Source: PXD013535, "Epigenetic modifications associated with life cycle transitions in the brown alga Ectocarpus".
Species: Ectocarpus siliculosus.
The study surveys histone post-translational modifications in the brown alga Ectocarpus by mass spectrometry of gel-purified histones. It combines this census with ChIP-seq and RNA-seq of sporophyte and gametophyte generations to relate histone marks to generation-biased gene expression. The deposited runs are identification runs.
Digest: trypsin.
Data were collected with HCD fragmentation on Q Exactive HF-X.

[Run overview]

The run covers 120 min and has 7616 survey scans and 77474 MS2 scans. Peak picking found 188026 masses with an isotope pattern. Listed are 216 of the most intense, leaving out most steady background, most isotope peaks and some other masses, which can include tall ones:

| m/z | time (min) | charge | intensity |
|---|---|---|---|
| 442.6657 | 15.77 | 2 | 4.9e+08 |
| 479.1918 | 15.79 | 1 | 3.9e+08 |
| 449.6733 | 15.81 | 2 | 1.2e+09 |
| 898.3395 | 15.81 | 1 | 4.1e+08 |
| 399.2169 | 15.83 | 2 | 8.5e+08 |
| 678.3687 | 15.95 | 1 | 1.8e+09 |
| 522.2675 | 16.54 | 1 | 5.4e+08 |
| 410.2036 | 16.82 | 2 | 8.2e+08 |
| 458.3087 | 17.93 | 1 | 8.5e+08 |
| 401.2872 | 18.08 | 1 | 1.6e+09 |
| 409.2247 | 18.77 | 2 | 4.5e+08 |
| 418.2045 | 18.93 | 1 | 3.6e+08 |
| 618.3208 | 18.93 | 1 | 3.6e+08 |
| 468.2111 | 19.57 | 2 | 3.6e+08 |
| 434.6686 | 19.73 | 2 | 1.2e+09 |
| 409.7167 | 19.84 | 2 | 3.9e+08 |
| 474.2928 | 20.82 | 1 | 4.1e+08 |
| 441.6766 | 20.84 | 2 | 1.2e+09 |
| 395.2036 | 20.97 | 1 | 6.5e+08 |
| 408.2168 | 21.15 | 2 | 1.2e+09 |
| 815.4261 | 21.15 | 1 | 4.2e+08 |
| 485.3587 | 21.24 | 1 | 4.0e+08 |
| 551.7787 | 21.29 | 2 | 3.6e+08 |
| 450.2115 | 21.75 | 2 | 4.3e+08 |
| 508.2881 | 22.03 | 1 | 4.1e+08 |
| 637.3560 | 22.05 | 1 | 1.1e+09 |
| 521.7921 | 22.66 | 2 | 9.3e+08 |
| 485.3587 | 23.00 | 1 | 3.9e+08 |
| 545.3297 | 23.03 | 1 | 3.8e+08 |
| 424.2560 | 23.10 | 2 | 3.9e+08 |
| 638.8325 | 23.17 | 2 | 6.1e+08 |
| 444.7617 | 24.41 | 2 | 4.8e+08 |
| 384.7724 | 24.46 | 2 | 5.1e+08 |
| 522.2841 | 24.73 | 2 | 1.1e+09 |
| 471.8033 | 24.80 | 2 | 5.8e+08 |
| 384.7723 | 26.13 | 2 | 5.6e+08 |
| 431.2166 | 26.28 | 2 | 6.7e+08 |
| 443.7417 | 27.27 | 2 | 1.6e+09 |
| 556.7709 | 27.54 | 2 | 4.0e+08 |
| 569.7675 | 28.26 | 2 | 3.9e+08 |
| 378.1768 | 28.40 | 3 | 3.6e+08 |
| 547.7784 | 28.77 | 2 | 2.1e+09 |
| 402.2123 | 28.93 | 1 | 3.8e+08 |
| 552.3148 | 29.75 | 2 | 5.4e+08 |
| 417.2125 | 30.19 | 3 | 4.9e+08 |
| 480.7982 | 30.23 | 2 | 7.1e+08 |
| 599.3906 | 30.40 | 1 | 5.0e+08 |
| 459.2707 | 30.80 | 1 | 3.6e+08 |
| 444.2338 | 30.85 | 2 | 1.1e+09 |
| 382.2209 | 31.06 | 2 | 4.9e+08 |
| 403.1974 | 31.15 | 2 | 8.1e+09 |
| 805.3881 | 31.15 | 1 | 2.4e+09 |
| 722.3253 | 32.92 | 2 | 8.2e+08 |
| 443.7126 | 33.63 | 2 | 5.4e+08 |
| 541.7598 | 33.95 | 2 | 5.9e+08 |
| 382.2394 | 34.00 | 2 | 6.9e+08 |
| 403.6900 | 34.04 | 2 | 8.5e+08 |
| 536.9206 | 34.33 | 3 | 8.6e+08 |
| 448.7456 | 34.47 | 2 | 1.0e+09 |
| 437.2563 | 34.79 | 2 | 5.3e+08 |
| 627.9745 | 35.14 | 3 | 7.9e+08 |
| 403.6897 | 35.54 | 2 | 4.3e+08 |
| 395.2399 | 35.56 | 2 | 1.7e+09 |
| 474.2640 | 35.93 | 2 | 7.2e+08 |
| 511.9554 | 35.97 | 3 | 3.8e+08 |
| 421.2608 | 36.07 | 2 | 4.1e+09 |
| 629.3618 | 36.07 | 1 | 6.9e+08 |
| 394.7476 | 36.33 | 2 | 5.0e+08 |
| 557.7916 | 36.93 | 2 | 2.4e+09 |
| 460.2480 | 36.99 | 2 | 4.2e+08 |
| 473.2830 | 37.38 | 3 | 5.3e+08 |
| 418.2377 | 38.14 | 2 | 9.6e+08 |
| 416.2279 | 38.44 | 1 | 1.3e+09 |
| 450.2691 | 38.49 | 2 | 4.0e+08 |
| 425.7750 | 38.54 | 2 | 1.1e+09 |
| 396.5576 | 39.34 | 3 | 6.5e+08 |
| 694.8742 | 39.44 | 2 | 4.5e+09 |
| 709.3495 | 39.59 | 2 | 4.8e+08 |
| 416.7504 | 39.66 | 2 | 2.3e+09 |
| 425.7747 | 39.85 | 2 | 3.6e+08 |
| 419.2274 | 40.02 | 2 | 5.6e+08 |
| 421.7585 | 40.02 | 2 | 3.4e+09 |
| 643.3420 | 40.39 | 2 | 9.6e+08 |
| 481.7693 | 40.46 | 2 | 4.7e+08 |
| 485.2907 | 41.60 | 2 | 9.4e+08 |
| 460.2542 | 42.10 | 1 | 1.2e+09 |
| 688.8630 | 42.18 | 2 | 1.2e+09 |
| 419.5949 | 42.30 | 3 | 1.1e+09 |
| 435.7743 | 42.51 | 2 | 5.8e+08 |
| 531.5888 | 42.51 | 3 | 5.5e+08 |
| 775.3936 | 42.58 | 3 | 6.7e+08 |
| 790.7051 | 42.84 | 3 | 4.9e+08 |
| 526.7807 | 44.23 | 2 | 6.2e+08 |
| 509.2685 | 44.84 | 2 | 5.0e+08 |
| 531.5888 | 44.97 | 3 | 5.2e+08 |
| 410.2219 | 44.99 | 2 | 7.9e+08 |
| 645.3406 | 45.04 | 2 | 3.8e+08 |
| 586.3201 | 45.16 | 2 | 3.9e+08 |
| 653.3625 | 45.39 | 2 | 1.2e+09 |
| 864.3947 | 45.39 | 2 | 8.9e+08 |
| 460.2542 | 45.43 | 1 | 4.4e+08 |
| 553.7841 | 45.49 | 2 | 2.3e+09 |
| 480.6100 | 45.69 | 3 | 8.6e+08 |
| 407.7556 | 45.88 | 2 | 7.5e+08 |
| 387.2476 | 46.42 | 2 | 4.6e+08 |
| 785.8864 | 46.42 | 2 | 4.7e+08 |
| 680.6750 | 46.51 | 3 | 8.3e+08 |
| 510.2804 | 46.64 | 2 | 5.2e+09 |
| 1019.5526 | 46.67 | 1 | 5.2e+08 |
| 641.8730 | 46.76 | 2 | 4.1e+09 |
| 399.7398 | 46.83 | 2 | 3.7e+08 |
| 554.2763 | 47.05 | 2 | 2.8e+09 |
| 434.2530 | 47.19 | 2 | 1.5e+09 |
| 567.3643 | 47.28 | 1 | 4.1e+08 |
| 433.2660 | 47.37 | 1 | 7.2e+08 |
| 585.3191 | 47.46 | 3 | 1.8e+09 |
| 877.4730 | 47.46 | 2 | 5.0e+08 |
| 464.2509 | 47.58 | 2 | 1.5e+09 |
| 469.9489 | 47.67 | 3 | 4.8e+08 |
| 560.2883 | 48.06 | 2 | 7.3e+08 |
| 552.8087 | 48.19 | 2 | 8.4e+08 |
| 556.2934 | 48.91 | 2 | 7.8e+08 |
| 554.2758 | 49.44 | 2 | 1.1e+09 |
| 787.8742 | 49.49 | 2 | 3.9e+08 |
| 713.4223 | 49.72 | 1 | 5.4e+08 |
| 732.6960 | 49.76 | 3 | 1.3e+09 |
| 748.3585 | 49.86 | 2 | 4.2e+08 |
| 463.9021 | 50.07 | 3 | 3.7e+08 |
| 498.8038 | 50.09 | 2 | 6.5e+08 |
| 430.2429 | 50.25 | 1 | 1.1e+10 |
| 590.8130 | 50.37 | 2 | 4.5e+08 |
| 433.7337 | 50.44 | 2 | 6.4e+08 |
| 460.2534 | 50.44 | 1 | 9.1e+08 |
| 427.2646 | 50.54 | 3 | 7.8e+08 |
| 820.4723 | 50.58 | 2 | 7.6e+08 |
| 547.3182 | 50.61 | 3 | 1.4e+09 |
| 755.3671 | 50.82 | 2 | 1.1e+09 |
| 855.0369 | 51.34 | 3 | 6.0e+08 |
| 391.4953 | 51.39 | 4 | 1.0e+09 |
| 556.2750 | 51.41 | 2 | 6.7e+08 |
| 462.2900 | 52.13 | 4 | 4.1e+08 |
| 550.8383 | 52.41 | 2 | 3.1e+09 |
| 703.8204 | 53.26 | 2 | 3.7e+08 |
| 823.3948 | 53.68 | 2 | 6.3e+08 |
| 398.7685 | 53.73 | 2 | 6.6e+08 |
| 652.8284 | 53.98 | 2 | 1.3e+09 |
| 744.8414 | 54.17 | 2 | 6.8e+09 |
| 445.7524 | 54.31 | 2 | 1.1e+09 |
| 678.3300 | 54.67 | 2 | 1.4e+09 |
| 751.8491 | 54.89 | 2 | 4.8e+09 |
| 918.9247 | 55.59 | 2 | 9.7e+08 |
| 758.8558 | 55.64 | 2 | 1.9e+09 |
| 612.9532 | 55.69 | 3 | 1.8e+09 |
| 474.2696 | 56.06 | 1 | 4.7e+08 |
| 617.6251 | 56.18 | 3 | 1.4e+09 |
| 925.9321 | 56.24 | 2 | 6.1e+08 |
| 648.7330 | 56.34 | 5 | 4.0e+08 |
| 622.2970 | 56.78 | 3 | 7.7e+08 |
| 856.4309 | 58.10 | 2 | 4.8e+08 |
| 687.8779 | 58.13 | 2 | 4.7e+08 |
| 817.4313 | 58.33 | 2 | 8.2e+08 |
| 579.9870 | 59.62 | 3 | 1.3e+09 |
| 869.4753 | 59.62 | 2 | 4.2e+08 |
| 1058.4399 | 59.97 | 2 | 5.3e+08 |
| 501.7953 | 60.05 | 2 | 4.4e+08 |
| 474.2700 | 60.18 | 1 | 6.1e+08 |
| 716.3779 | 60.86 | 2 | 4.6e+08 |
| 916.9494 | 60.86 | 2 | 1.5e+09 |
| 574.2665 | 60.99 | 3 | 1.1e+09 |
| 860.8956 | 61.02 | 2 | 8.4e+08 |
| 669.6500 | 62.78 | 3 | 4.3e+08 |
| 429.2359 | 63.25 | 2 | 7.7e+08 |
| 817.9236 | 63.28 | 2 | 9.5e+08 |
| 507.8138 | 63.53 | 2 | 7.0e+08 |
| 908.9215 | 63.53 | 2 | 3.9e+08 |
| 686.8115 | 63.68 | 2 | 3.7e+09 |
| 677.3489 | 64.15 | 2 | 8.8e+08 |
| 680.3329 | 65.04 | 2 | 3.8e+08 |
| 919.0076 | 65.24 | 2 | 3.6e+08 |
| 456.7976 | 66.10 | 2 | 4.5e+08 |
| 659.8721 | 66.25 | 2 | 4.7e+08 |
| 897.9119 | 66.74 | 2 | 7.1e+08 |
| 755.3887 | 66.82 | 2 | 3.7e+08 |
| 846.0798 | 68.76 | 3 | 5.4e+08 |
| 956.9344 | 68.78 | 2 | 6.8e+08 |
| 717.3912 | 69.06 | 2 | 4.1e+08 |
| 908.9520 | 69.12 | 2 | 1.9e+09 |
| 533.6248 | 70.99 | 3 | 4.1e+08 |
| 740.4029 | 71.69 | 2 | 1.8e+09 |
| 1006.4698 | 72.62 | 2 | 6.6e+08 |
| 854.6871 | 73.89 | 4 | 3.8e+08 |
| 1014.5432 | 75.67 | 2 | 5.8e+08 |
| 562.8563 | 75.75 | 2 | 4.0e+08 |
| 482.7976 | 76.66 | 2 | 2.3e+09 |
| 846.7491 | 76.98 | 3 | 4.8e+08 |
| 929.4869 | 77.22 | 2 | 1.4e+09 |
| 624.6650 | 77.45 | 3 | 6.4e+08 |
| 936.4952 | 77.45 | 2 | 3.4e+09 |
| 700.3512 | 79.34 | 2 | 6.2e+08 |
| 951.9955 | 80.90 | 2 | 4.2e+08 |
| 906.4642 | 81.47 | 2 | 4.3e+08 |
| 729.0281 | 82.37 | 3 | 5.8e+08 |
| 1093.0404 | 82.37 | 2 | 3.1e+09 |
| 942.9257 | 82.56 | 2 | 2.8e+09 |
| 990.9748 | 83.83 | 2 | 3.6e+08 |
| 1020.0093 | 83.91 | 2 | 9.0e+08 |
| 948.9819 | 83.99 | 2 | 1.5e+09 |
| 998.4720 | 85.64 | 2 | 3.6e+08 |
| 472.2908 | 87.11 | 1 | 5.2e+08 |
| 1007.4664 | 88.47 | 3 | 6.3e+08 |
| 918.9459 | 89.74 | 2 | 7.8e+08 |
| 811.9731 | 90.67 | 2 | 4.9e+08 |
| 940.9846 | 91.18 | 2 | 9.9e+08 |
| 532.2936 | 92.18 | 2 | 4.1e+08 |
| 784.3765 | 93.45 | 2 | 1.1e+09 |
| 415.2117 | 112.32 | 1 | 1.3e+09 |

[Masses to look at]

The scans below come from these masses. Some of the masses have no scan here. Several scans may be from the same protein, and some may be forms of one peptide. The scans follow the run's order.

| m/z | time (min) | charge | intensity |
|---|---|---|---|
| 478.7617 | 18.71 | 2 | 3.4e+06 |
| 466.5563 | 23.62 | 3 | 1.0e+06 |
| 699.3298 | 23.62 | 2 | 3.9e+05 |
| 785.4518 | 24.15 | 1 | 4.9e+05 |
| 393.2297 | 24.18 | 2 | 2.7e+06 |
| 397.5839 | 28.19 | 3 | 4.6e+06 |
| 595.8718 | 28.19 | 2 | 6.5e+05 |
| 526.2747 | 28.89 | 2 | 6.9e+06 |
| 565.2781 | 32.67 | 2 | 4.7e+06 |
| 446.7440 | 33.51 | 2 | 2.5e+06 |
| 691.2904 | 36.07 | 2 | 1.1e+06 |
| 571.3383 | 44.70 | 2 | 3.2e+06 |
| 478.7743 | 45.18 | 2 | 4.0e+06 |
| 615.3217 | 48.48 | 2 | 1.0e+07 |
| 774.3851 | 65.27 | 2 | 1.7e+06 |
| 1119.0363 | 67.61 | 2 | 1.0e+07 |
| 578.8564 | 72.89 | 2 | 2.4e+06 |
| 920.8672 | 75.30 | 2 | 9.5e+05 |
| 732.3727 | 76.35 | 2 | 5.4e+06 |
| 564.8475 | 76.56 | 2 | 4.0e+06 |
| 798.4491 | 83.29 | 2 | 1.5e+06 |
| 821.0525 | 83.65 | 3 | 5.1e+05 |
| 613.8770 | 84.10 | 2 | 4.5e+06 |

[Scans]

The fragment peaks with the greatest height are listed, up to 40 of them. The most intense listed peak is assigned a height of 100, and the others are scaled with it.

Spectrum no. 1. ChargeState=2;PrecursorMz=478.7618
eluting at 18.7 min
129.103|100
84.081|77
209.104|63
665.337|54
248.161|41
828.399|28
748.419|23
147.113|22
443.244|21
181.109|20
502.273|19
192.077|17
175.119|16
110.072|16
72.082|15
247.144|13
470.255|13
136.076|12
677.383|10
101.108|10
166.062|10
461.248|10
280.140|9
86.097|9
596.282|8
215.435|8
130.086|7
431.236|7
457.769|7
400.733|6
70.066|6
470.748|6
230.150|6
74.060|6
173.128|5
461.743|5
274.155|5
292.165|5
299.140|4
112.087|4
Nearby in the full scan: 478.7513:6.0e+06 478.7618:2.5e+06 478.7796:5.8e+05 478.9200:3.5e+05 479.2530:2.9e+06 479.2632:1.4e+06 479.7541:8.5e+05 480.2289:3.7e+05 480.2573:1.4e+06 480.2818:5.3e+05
Matches:
- AHASTAGITK - 99%
From: Phosphoglycerate kinase (Esi_0070_0078, D8LS78)
Annotation:
Imm-T	74.060
Imm-K-NH3	84.081
Imm-L/I	86.097
Imm-K	101.108
Imm-H	110.072
y1-H2O	129.103
y1-NH3	130.086
y1	147.113
a2	181.109
b2	209.104
y2-H2O	230.150
y2	248.161
b3	280.140
y9 2+	443.244
b7	596.282
y7	677.383
y8	748.419
Further peaks fit a co-eluting peptide: KYYAQGAR (2+), giving y1 175.119, b2 292.165, y4 431.236, y5 502.273, y6 665.337, y7 828.399

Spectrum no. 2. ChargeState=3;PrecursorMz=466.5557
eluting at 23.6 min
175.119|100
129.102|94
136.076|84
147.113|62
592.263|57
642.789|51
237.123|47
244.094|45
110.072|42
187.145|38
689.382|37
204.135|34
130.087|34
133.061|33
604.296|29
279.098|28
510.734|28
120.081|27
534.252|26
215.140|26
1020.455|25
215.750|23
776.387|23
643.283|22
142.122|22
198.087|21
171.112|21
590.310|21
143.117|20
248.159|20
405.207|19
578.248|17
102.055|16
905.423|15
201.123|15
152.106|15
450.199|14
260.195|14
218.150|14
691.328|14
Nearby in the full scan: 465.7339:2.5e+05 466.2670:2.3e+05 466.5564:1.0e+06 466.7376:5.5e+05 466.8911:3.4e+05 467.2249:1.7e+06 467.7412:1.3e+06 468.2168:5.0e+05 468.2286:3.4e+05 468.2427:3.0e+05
Matches:
- LTYDENKETER - 99%
From: Uncharacterized protein (Esi_0029_0081, D7FVC3)
Annotation:
Imm-E	102.055
Imm-Y	136.076
y1	175.119
a2	187.145
b2	215.140
y3	405.207
y8 2+	510.734
y4	534.252
y9 2+	592.263
y10 2+	642.789
y6	776.387
y7	905.423
y8	1020.455

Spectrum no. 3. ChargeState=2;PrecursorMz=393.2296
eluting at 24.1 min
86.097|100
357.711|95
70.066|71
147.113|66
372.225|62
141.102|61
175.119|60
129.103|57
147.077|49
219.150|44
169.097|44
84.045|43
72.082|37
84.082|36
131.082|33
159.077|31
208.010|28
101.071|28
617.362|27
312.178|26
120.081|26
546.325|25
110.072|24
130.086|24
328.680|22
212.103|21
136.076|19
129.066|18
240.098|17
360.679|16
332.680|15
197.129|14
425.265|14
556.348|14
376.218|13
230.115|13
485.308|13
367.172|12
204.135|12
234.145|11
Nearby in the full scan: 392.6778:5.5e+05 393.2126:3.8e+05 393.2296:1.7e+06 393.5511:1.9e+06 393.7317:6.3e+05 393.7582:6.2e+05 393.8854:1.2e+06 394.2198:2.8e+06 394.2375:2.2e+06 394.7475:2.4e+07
Matches:
- ASAALPAGK - 99%
From: Uncharacterized protein (Esi_0029_0081, D7FVC3)
Annotation:
Imm-P	70.066
Imm-K-NH3	84.082
Imm-L/I	86.097
AG-CO internal	101.071
AG internal	129.066
y1-H2O	129.103
y1-NH3	130.086
a2	131.082
PA-CO internal	141.102
y1	147.113
b2	159.077
PA internal	169.097
y2	204.135
b3-H2O	212.103
b3	230.115
y8 2+	357.711
y4	372.225
y5	485.308
y6	556.348

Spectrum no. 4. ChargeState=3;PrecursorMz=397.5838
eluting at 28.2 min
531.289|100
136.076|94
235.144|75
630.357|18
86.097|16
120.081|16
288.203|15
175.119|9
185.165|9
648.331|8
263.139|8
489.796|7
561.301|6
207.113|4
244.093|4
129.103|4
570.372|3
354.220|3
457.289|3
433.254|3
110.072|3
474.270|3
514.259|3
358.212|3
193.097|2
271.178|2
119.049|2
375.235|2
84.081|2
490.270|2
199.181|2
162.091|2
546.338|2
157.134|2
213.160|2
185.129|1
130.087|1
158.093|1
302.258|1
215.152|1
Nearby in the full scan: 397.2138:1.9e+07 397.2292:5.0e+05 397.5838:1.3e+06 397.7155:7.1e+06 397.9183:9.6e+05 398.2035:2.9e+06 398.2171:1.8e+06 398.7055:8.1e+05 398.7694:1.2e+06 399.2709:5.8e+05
Matches:
- VILASHLGRPK - 90%
From: Phosphoglycerate kinase (Esi_0070_0078, D8LS78)
Annotation:
Imm-K-NH3	84.081
Imm-L/I	86.097
Imm-H	110.072
y1-H2O	129.103
y1-NH3	130.087
a2	185.165
b2	213.160
y6 2+	354.220
y8 2+	433.254
y4	457.289
y9 2+	489.796
y10 2+	546.338
y5	570.372

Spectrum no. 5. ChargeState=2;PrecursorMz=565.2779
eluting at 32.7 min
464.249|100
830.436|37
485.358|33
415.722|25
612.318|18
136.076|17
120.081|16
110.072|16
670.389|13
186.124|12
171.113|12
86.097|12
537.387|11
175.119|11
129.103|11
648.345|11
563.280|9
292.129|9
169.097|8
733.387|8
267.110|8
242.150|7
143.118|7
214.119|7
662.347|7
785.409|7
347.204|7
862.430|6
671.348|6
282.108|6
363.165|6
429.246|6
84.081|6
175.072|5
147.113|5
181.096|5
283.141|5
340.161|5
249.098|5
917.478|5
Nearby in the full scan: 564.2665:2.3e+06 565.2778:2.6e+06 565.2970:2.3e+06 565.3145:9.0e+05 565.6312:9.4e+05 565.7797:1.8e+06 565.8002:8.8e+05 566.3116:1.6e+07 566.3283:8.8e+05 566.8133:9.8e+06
Matches:
- DSPPAVTDATR - 99%
From: Phosphoglycerate kinase (Esi_0070_0078, D8LS78)
Annotation:
AV-CO internal	143.118
PA internal	169.097
AV internal	171.113
a2	175.072
y1	175.119
b3-H2O	282.108
y3	347.204
y8 2+	415.722
y9 2+	464.249
y5	563.280
y6	662.347
y7	733.387
y8	830.436

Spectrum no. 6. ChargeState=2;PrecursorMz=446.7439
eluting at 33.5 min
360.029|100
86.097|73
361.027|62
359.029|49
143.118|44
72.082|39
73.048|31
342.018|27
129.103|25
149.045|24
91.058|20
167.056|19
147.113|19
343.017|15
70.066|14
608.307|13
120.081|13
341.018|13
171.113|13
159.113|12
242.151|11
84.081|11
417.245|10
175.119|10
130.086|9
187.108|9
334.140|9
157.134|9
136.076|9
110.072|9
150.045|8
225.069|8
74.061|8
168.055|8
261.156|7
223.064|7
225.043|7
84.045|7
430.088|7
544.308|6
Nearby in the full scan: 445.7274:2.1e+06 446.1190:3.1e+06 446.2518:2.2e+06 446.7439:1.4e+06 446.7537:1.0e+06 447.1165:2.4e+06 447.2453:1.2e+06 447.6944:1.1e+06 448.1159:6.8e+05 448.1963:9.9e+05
Matches:
- VSGLLM[+15.9949]EK - 90%
From: Phosphoglycerate kinase (Esi_0070_0078, D8LS78)
Annotation:
Imm-V	72.082
Imm-E-H2O	84.045
Imm-K-NH3	84.081
Imm-L/I	86.097
y1-H2O	129.103
y1-NH3	130.086
y1	147.113
a2	159.113
b2	187.108

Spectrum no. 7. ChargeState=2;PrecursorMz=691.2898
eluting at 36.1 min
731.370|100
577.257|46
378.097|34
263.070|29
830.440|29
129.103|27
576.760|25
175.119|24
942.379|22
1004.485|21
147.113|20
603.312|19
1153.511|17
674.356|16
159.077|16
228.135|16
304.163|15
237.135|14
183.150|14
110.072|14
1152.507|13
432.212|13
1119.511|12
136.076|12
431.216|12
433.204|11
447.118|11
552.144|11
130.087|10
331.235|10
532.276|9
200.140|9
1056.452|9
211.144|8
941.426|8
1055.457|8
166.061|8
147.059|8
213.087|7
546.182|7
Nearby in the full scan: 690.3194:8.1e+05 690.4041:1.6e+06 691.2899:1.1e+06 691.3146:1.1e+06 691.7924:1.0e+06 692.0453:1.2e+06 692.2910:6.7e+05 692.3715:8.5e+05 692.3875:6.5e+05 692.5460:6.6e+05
Matches:
- M[+15.9949]DDC[+71.0371]VGAAVEER - 90%
From: Phosphoglycerate kinase (Esi_0070_0078, D8LS78)
Annotation:
y1	175.119
VGA internal	228.135
b2	263.070
y2	304.163
b3	378.097
y3	433.204
y4	532.276
b4	552.144
y5	603.312
y7	731.370
y8	830.440
y9	1004.485
y10	1119.511

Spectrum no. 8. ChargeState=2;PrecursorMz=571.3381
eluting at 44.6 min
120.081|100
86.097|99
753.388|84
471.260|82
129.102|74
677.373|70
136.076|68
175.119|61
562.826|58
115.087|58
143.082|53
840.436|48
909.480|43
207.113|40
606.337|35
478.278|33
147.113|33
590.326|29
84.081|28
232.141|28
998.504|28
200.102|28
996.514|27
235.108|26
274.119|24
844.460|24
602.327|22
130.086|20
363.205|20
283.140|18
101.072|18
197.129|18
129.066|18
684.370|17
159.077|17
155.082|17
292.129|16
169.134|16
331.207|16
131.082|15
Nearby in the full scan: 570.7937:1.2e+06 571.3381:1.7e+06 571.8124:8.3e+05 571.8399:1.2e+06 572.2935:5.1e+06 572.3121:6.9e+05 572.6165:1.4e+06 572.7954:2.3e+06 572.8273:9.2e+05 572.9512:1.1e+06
Matches:
- RLSPTELIGR - 65%
From: Uncharacterized protein (Esi_0029_0081, D7FVC3), if the peptide is right
Annotation:
Imm-L/I	86.097
y1	175.119
y2	232.141
prec-NH3 2+	562.826
b6	684.370
Further peaks fit a co-eluting peptide: AAGTYAQFVGR (2+), giving b2 143.082, b3 200.102, y3 331.207, y4 478.278, y5 606.337, y6 677.373, y7 840.436, y9 998.504

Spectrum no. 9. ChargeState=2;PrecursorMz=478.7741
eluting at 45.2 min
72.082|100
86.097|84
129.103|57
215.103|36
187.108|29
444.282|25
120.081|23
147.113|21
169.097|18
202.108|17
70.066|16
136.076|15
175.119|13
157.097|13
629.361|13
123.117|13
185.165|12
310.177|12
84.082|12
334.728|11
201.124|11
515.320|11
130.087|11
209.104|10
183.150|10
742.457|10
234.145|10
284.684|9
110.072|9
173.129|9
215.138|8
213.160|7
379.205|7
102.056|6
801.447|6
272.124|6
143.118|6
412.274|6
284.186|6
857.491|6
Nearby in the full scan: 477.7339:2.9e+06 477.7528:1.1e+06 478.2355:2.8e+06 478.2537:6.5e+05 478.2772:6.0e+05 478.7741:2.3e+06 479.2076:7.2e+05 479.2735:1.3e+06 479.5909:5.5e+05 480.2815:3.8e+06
Matches:
- VDLNAPLSK - 99%
From: Phosphoglycerate kinase (Esi_0070_0078, D8LS78)
Annotation:
Imm-P	70.066
Imm-V	72.082
Imm-K-NH3	84.082
Imm-L/I	86.097
y1-H2O	129.103
y1-NH3	130.087
y1	147.113
AP internal	169.097
LS-CO internal	173.129
a2	187.108
LS internal	201.124
b2	215.103
y2	234.145
b3-H2O	310.177
y4	444.282
y5	515.320
y6	629.361

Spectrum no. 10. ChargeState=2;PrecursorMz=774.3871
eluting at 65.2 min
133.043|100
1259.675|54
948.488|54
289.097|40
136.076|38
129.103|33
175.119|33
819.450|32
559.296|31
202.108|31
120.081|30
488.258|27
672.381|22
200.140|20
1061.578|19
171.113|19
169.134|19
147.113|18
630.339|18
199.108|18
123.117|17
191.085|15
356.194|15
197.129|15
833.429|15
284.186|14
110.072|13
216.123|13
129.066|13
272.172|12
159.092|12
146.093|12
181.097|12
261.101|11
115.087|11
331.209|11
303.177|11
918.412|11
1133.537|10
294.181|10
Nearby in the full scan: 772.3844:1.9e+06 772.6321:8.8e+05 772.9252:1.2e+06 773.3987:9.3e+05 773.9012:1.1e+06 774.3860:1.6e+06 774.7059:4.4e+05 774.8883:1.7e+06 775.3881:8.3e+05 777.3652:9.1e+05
Matches:
- GAC[+57.0215]PTIEFLAGQGAR - 99%
From: Phosphoglycerate kinase (Esi_0070_0078, D8LS78)
Annotation:
Imm-F	120.081
b2	129.066
Imm-C(cam)	133.043
PT-CO internal	171.113
y1	175.119
PT-H2O internal	181.097
PT internal	199.108
a3	261.101
b3	289.097
y3	303.177
y5	488.258
y6	559.296
y12 2+	630.339
y7	672.381
y8	819.450
y9	948.488
y10	1061.578
y12	1259.675

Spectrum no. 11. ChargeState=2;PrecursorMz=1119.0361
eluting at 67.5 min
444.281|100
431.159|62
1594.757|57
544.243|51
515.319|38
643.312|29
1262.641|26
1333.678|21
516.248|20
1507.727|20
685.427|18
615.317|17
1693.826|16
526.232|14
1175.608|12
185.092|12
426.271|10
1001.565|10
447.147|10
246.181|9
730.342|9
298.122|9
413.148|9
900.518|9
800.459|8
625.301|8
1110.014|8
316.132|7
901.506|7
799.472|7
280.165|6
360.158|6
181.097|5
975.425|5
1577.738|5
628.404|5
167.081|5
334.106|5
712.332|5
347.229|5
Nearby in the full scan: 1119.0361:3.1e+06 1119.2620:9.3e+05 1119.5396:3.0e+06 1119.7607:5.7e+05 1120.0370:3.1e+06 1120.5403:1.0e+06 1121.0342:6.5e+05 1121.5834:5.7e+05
Matches: unknown

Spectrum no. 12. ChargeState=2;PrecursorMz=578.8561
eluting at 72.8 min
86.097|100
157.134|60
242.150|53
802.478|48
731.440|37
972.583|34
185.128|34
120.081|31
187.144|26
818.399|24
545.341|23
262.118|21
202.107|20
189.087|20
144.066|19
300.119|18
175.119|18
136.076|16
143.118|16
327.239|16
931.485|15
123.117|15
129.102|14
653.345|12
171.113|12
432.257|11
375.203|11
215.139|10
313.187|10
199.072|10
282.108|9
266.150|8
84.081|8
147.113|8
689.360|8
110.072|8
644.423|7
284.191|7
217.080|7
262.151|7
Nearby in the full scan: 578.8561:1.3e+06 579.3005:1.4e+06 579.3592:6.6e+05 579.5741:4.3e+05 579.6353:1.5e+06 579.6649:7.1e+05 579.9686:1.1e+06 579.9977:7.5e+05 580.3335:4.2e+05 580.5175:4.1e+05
Matches:
- ALGLASVLAVSR - 99%
From: Uncharacterized protein (Esi_0041_0008, D8LMQ8)
Annotation:
Imm-L/I	86.097
LG-CO internal	143.118
a2	157.134
LG internal	171.113
y1	175.119
b2	185.128
b3	242.150
y2	262.151
y4	432.257
y5	545.341
y7	731.440
y8	802.478
y10	972.583

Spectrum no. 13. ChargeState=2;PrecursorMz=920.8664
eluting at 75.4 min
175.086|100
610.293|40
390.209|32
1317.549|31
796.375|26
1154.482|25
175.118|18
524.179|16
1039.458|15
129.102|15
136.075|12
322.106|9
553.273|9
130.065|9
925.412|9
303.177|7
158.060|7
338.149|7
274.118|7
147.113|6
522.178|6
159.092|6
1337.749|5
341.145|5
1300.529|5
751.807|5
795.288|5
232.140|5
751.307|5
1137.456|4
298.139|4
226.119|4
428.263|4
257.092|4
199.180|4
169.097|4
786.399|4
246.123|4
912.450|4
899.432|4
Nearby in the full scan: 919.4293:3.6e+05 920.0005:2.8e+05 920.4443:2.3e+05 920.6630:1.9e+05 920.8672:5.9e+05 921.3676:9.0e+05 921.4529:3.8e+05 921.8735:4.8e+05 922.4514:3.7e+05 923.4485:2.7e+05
Matches: none found

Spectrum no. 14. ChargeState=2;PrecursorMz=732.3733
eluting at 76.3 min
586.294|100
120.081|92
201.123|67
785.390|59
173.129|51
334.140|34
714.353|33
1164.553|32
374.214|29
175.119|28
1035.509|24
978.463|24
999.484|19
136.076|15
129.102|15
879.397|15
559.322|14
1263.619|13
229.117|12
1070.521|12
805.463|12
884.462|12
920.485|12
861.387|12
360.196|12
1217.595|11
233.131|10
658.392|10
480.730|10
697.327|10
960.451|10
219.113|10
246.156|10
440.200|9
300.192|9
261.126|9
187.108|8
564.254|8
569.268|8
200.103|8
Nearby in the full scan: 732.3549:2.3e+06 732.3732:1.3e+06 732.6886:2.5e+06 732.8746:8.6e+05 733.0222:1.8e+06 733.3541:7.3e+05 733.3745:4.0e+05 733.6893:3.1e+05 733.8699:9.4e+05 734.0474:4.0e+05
Matches:
- SLVEDDFVELAAR - 99%
From: Phosphoglycerate kinase (Esi_0070_0078, D8LS78)
Annotation:
Imm-F	120.081
a2	173.129
y1	175.119
b2	201.123
VE internal	229.117
y2	246.156
b3	300.192
y5	559.322
y6	658.392
y7	805.463
y8	920.485
y9	1035.509
y10	1164.553
y11	1263.619
Further peaks fit a co-eluting peptide: M[+15.9949]LVGM[+15.9949]VDTVFADVAQPDQAR (3+), giving b2 261.126, b3 360.196, y3 374.214, b5 564.254, y5 586.294, y6 714.353, y7 785.390, b8 879.397, y8 884.462, b9 978.463, y9 999.484, y10 1070.521, y11 1217.595

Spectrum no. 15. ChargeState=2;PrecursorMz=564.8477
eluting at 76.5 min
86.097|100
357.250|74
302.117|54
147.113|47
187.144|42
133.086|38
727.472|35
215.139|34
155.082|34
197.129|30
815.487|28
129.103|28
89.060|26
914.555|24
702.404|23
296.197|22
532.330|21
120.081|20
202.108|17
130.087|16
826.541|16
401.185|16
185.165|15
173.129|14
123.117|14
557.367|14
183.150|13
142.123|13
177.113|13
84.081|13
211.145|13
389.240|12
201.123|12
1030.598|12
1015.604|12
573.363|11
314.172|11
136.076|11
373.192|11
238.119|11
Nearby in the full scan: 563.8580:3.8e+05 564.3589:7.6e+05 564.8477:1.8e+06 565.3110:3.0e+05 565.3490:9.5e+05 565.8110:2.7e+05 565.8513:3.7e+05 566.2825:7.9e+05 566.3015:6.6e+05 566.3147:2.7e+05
Matches:
- ITVIEALIEK - 99%
From: Phosphoglycerate kinase (Esi_0070_0078, D8LS78)
Annotation:
Imm-K-NH3	84.081
Imm-L/I	86.097
y1-H2O	129.103
y1-NH3	130.087
y1	147.113
TV-CO internal	173.129
a2	187.144
b2-H2O	197.129
TV internal	201.123
b2	215.139
b3-H2O	296.197
IEA internal	314.172
y3	389.240
y5	573.363
y6	702.404
y7	815.487
y8	914.555
y9	1015.604

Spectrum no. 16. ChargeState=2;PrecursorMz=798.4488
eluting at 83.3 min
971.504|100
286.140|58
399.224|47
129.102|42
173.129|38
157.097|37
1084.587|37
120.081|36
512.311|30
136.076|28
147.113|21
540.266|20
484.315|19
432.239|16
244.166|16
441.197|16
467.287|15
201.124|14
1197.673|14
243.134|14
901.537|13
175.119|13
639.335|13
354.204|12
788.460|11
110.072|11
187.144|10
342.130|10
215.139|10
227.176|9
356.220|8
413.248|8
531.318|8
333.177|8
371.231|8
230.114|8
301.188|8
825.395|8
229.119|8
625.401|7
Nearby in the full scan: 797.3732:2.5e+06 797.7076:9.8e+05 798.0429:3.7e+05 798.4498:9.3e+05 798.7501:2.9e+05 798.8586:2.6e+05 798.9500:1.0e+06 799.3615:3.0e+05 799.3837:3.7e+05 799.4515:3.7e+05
Matches:
- GVELLLPEDVVVADK - 99%
From: Phosphoglycerate kinase (Esi_0070_0078, D8LS78)
Annotation:
a2	129.102
y1	147.113
b2	157.097
VE-CO internal	201.124
EL-CO internal	215.139
LL internal	227.176
VE internal	229.119
EL internal	243.134
b3	286.140
y3	333.177
PED internal	342.130
ELL internal	356.220
a4	371.231
b4	399.224
PEDV internal	441.197
a5	484.315
b5	512.311
y5	531.318
PEDVV internal	540.266
PEDVVV internal	639.335
y9	971.504
y10	1084.587
y11	1197.673

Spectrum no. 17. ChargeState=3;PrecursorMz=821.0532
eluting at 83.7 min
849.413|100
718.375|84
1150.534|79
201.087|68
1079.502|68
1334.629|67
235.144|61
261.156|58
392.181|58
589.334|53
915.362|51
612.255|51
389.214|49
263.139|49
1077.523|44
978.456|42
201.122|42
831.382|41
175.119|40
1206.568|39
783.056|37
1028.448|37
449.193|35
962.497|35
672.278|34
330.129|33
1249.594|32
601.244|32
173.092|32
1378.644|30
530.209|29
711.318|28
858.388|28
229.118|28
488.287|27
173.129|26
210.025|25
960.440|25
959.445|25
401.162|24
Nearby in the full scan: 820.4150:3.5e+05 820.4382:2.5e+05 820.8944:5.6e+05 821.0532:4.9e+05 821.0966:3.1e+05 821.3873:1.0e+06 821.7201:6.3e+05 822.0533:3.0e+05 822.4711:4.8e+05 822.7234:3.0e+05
Matches: none found

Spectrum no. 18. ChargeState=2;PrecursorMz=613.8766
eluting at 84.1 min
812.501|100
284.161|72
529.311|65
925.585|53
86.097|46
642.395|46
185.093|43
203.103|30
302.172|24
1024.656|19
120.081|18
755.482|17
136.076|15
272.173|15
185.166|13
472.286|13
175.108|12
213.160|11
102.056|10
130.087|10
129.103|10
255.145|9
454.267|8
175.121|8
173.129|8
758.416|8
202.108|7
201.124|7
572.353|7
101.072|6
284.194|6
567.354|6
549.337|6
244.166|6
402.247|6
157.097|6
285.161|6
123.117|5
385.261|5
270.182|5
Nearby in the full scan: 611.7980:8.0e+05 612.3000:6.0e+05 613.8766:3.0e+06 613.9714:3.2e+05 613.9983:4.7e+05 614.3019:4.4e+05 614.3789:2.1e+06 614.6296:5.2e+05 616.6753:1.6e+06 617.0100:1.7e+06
Matches:
- TTVLGLLGSLPR - 99%
From: Uncharacterized protein (Esi_0029_0081, D7FVC3)
Annotation:
Imm-L/I	86.097
TV-CO internal	173.129
a2	175.108
y1	175.121
b2-H2O	185.093
VL-CO internal	185.166
TV internal	201.124
b2	203.103
VL internal	213.160
y2-NH3	255.145
VLG internal	270.182
y2	272.173
b3-H2O	284.161
b3	302.172
y3	385.261
b5-H2O	454.267
y5	529.311
b6-H2O	567.354
y6	642.395
y7	755.482
y8	812.501
y9	925.585
y10	1024.656

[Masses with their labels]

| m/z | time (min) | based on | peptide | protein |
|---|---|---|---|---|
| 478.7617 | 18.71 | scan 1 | AHASTAGITK | Phosphoglycerate kinase (D8LS78) |
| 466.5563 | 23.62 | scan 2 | LTYDENKETER | Uncharacterized protein (D7FVC3) |
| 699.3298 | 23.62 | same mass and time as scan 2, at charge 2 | LTYDENKETER | Uncharacterized protein (D7FVC3) |
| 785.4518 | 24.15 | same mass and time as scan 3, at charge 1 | ASAALPAGK | Uncharacterized protein (D7FVC3) |
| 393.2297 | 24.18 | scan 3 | ASAALPAGK | Uncharacterized protein (D7FVC3) |
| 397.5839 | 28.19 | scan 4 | VILASHLGRPK | Phosphoglycerate kinase (D8LS78) |
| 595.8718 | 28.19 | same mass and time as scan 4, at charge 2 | VILASHLGRPK | Phosphoglycerate kinase (D8LS78) |
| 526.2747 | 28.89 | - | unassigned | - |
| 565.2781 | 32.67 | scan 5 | DSPPAVTDATR | Phosphoglycerate kinase (D8LS78) |
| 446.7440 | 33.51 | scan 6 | VSGLLM[+15.9949]EK | Phosphoglycerate kinase (D8LS78) |
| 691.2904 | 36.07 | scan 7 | M[+15.9949]DDC[+71.0371]VGAAVEER | Phosphoglycerate kinase (D8LS78) |
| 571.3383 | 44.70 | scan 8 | RLSPTELIGR (uncertain) | Uncharacterized protein (D7FVC3), if the peptide is right |
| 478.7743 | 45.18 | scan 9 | VDLNAPLSK | Phosphoglycerate kinase (D8LS78) |
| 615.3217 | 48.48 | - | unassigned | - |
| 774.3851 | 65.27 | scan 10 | GAC[+57.0215]PTIEFLAGQGAR | Phosphoglycerate kinase (D8LS78) |
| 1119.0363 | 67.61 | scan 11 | unassigned | - |
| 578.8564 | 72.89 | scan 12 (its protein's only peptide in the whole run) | ALGLASVLAVSR | Uncharacterized protein (D8LMQ8) (rests on one peptide) |
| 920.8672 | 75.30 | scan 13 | unassigned | - |
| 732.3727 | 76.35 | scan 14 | SLVEDDFVELAAR | Phosphoglycerate kinase (D8LS78) |
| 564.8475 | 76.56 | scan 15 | ITVIEALIEK | Phosphoglycerate kinase (D8LS78) |
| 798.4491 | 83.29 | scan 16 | GVELLLPEDVVVADK | Phosphoglycerate kinase (D8LS78) |
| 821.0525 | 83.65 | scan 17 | unassigned | - |
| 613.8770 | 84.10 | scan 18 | TTVLGLLGSLPR | Uncharacterized protein (D7FVC3) |

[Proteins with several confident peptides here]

- Scans 1, 4, 5, 6, 7, 9, 10, 14, 15 and 16: 10 peptides of Phosphoglycerate kinase (Esi_0070_0078, D8LS78). These scans cover residues 29-48, 51-76, 103-114, 164-173, 179-186, 215-224, 249-261 and 270-284 of its 414 residues.
- Scans 2, 3 and 18: 3 peptides of Uncharacterized protein (Esi_0029_0081, D7FVC3). These scans cover residues 131-142, 185-193 and 231-241 of its 365 residues. Scan 8 may belong here too.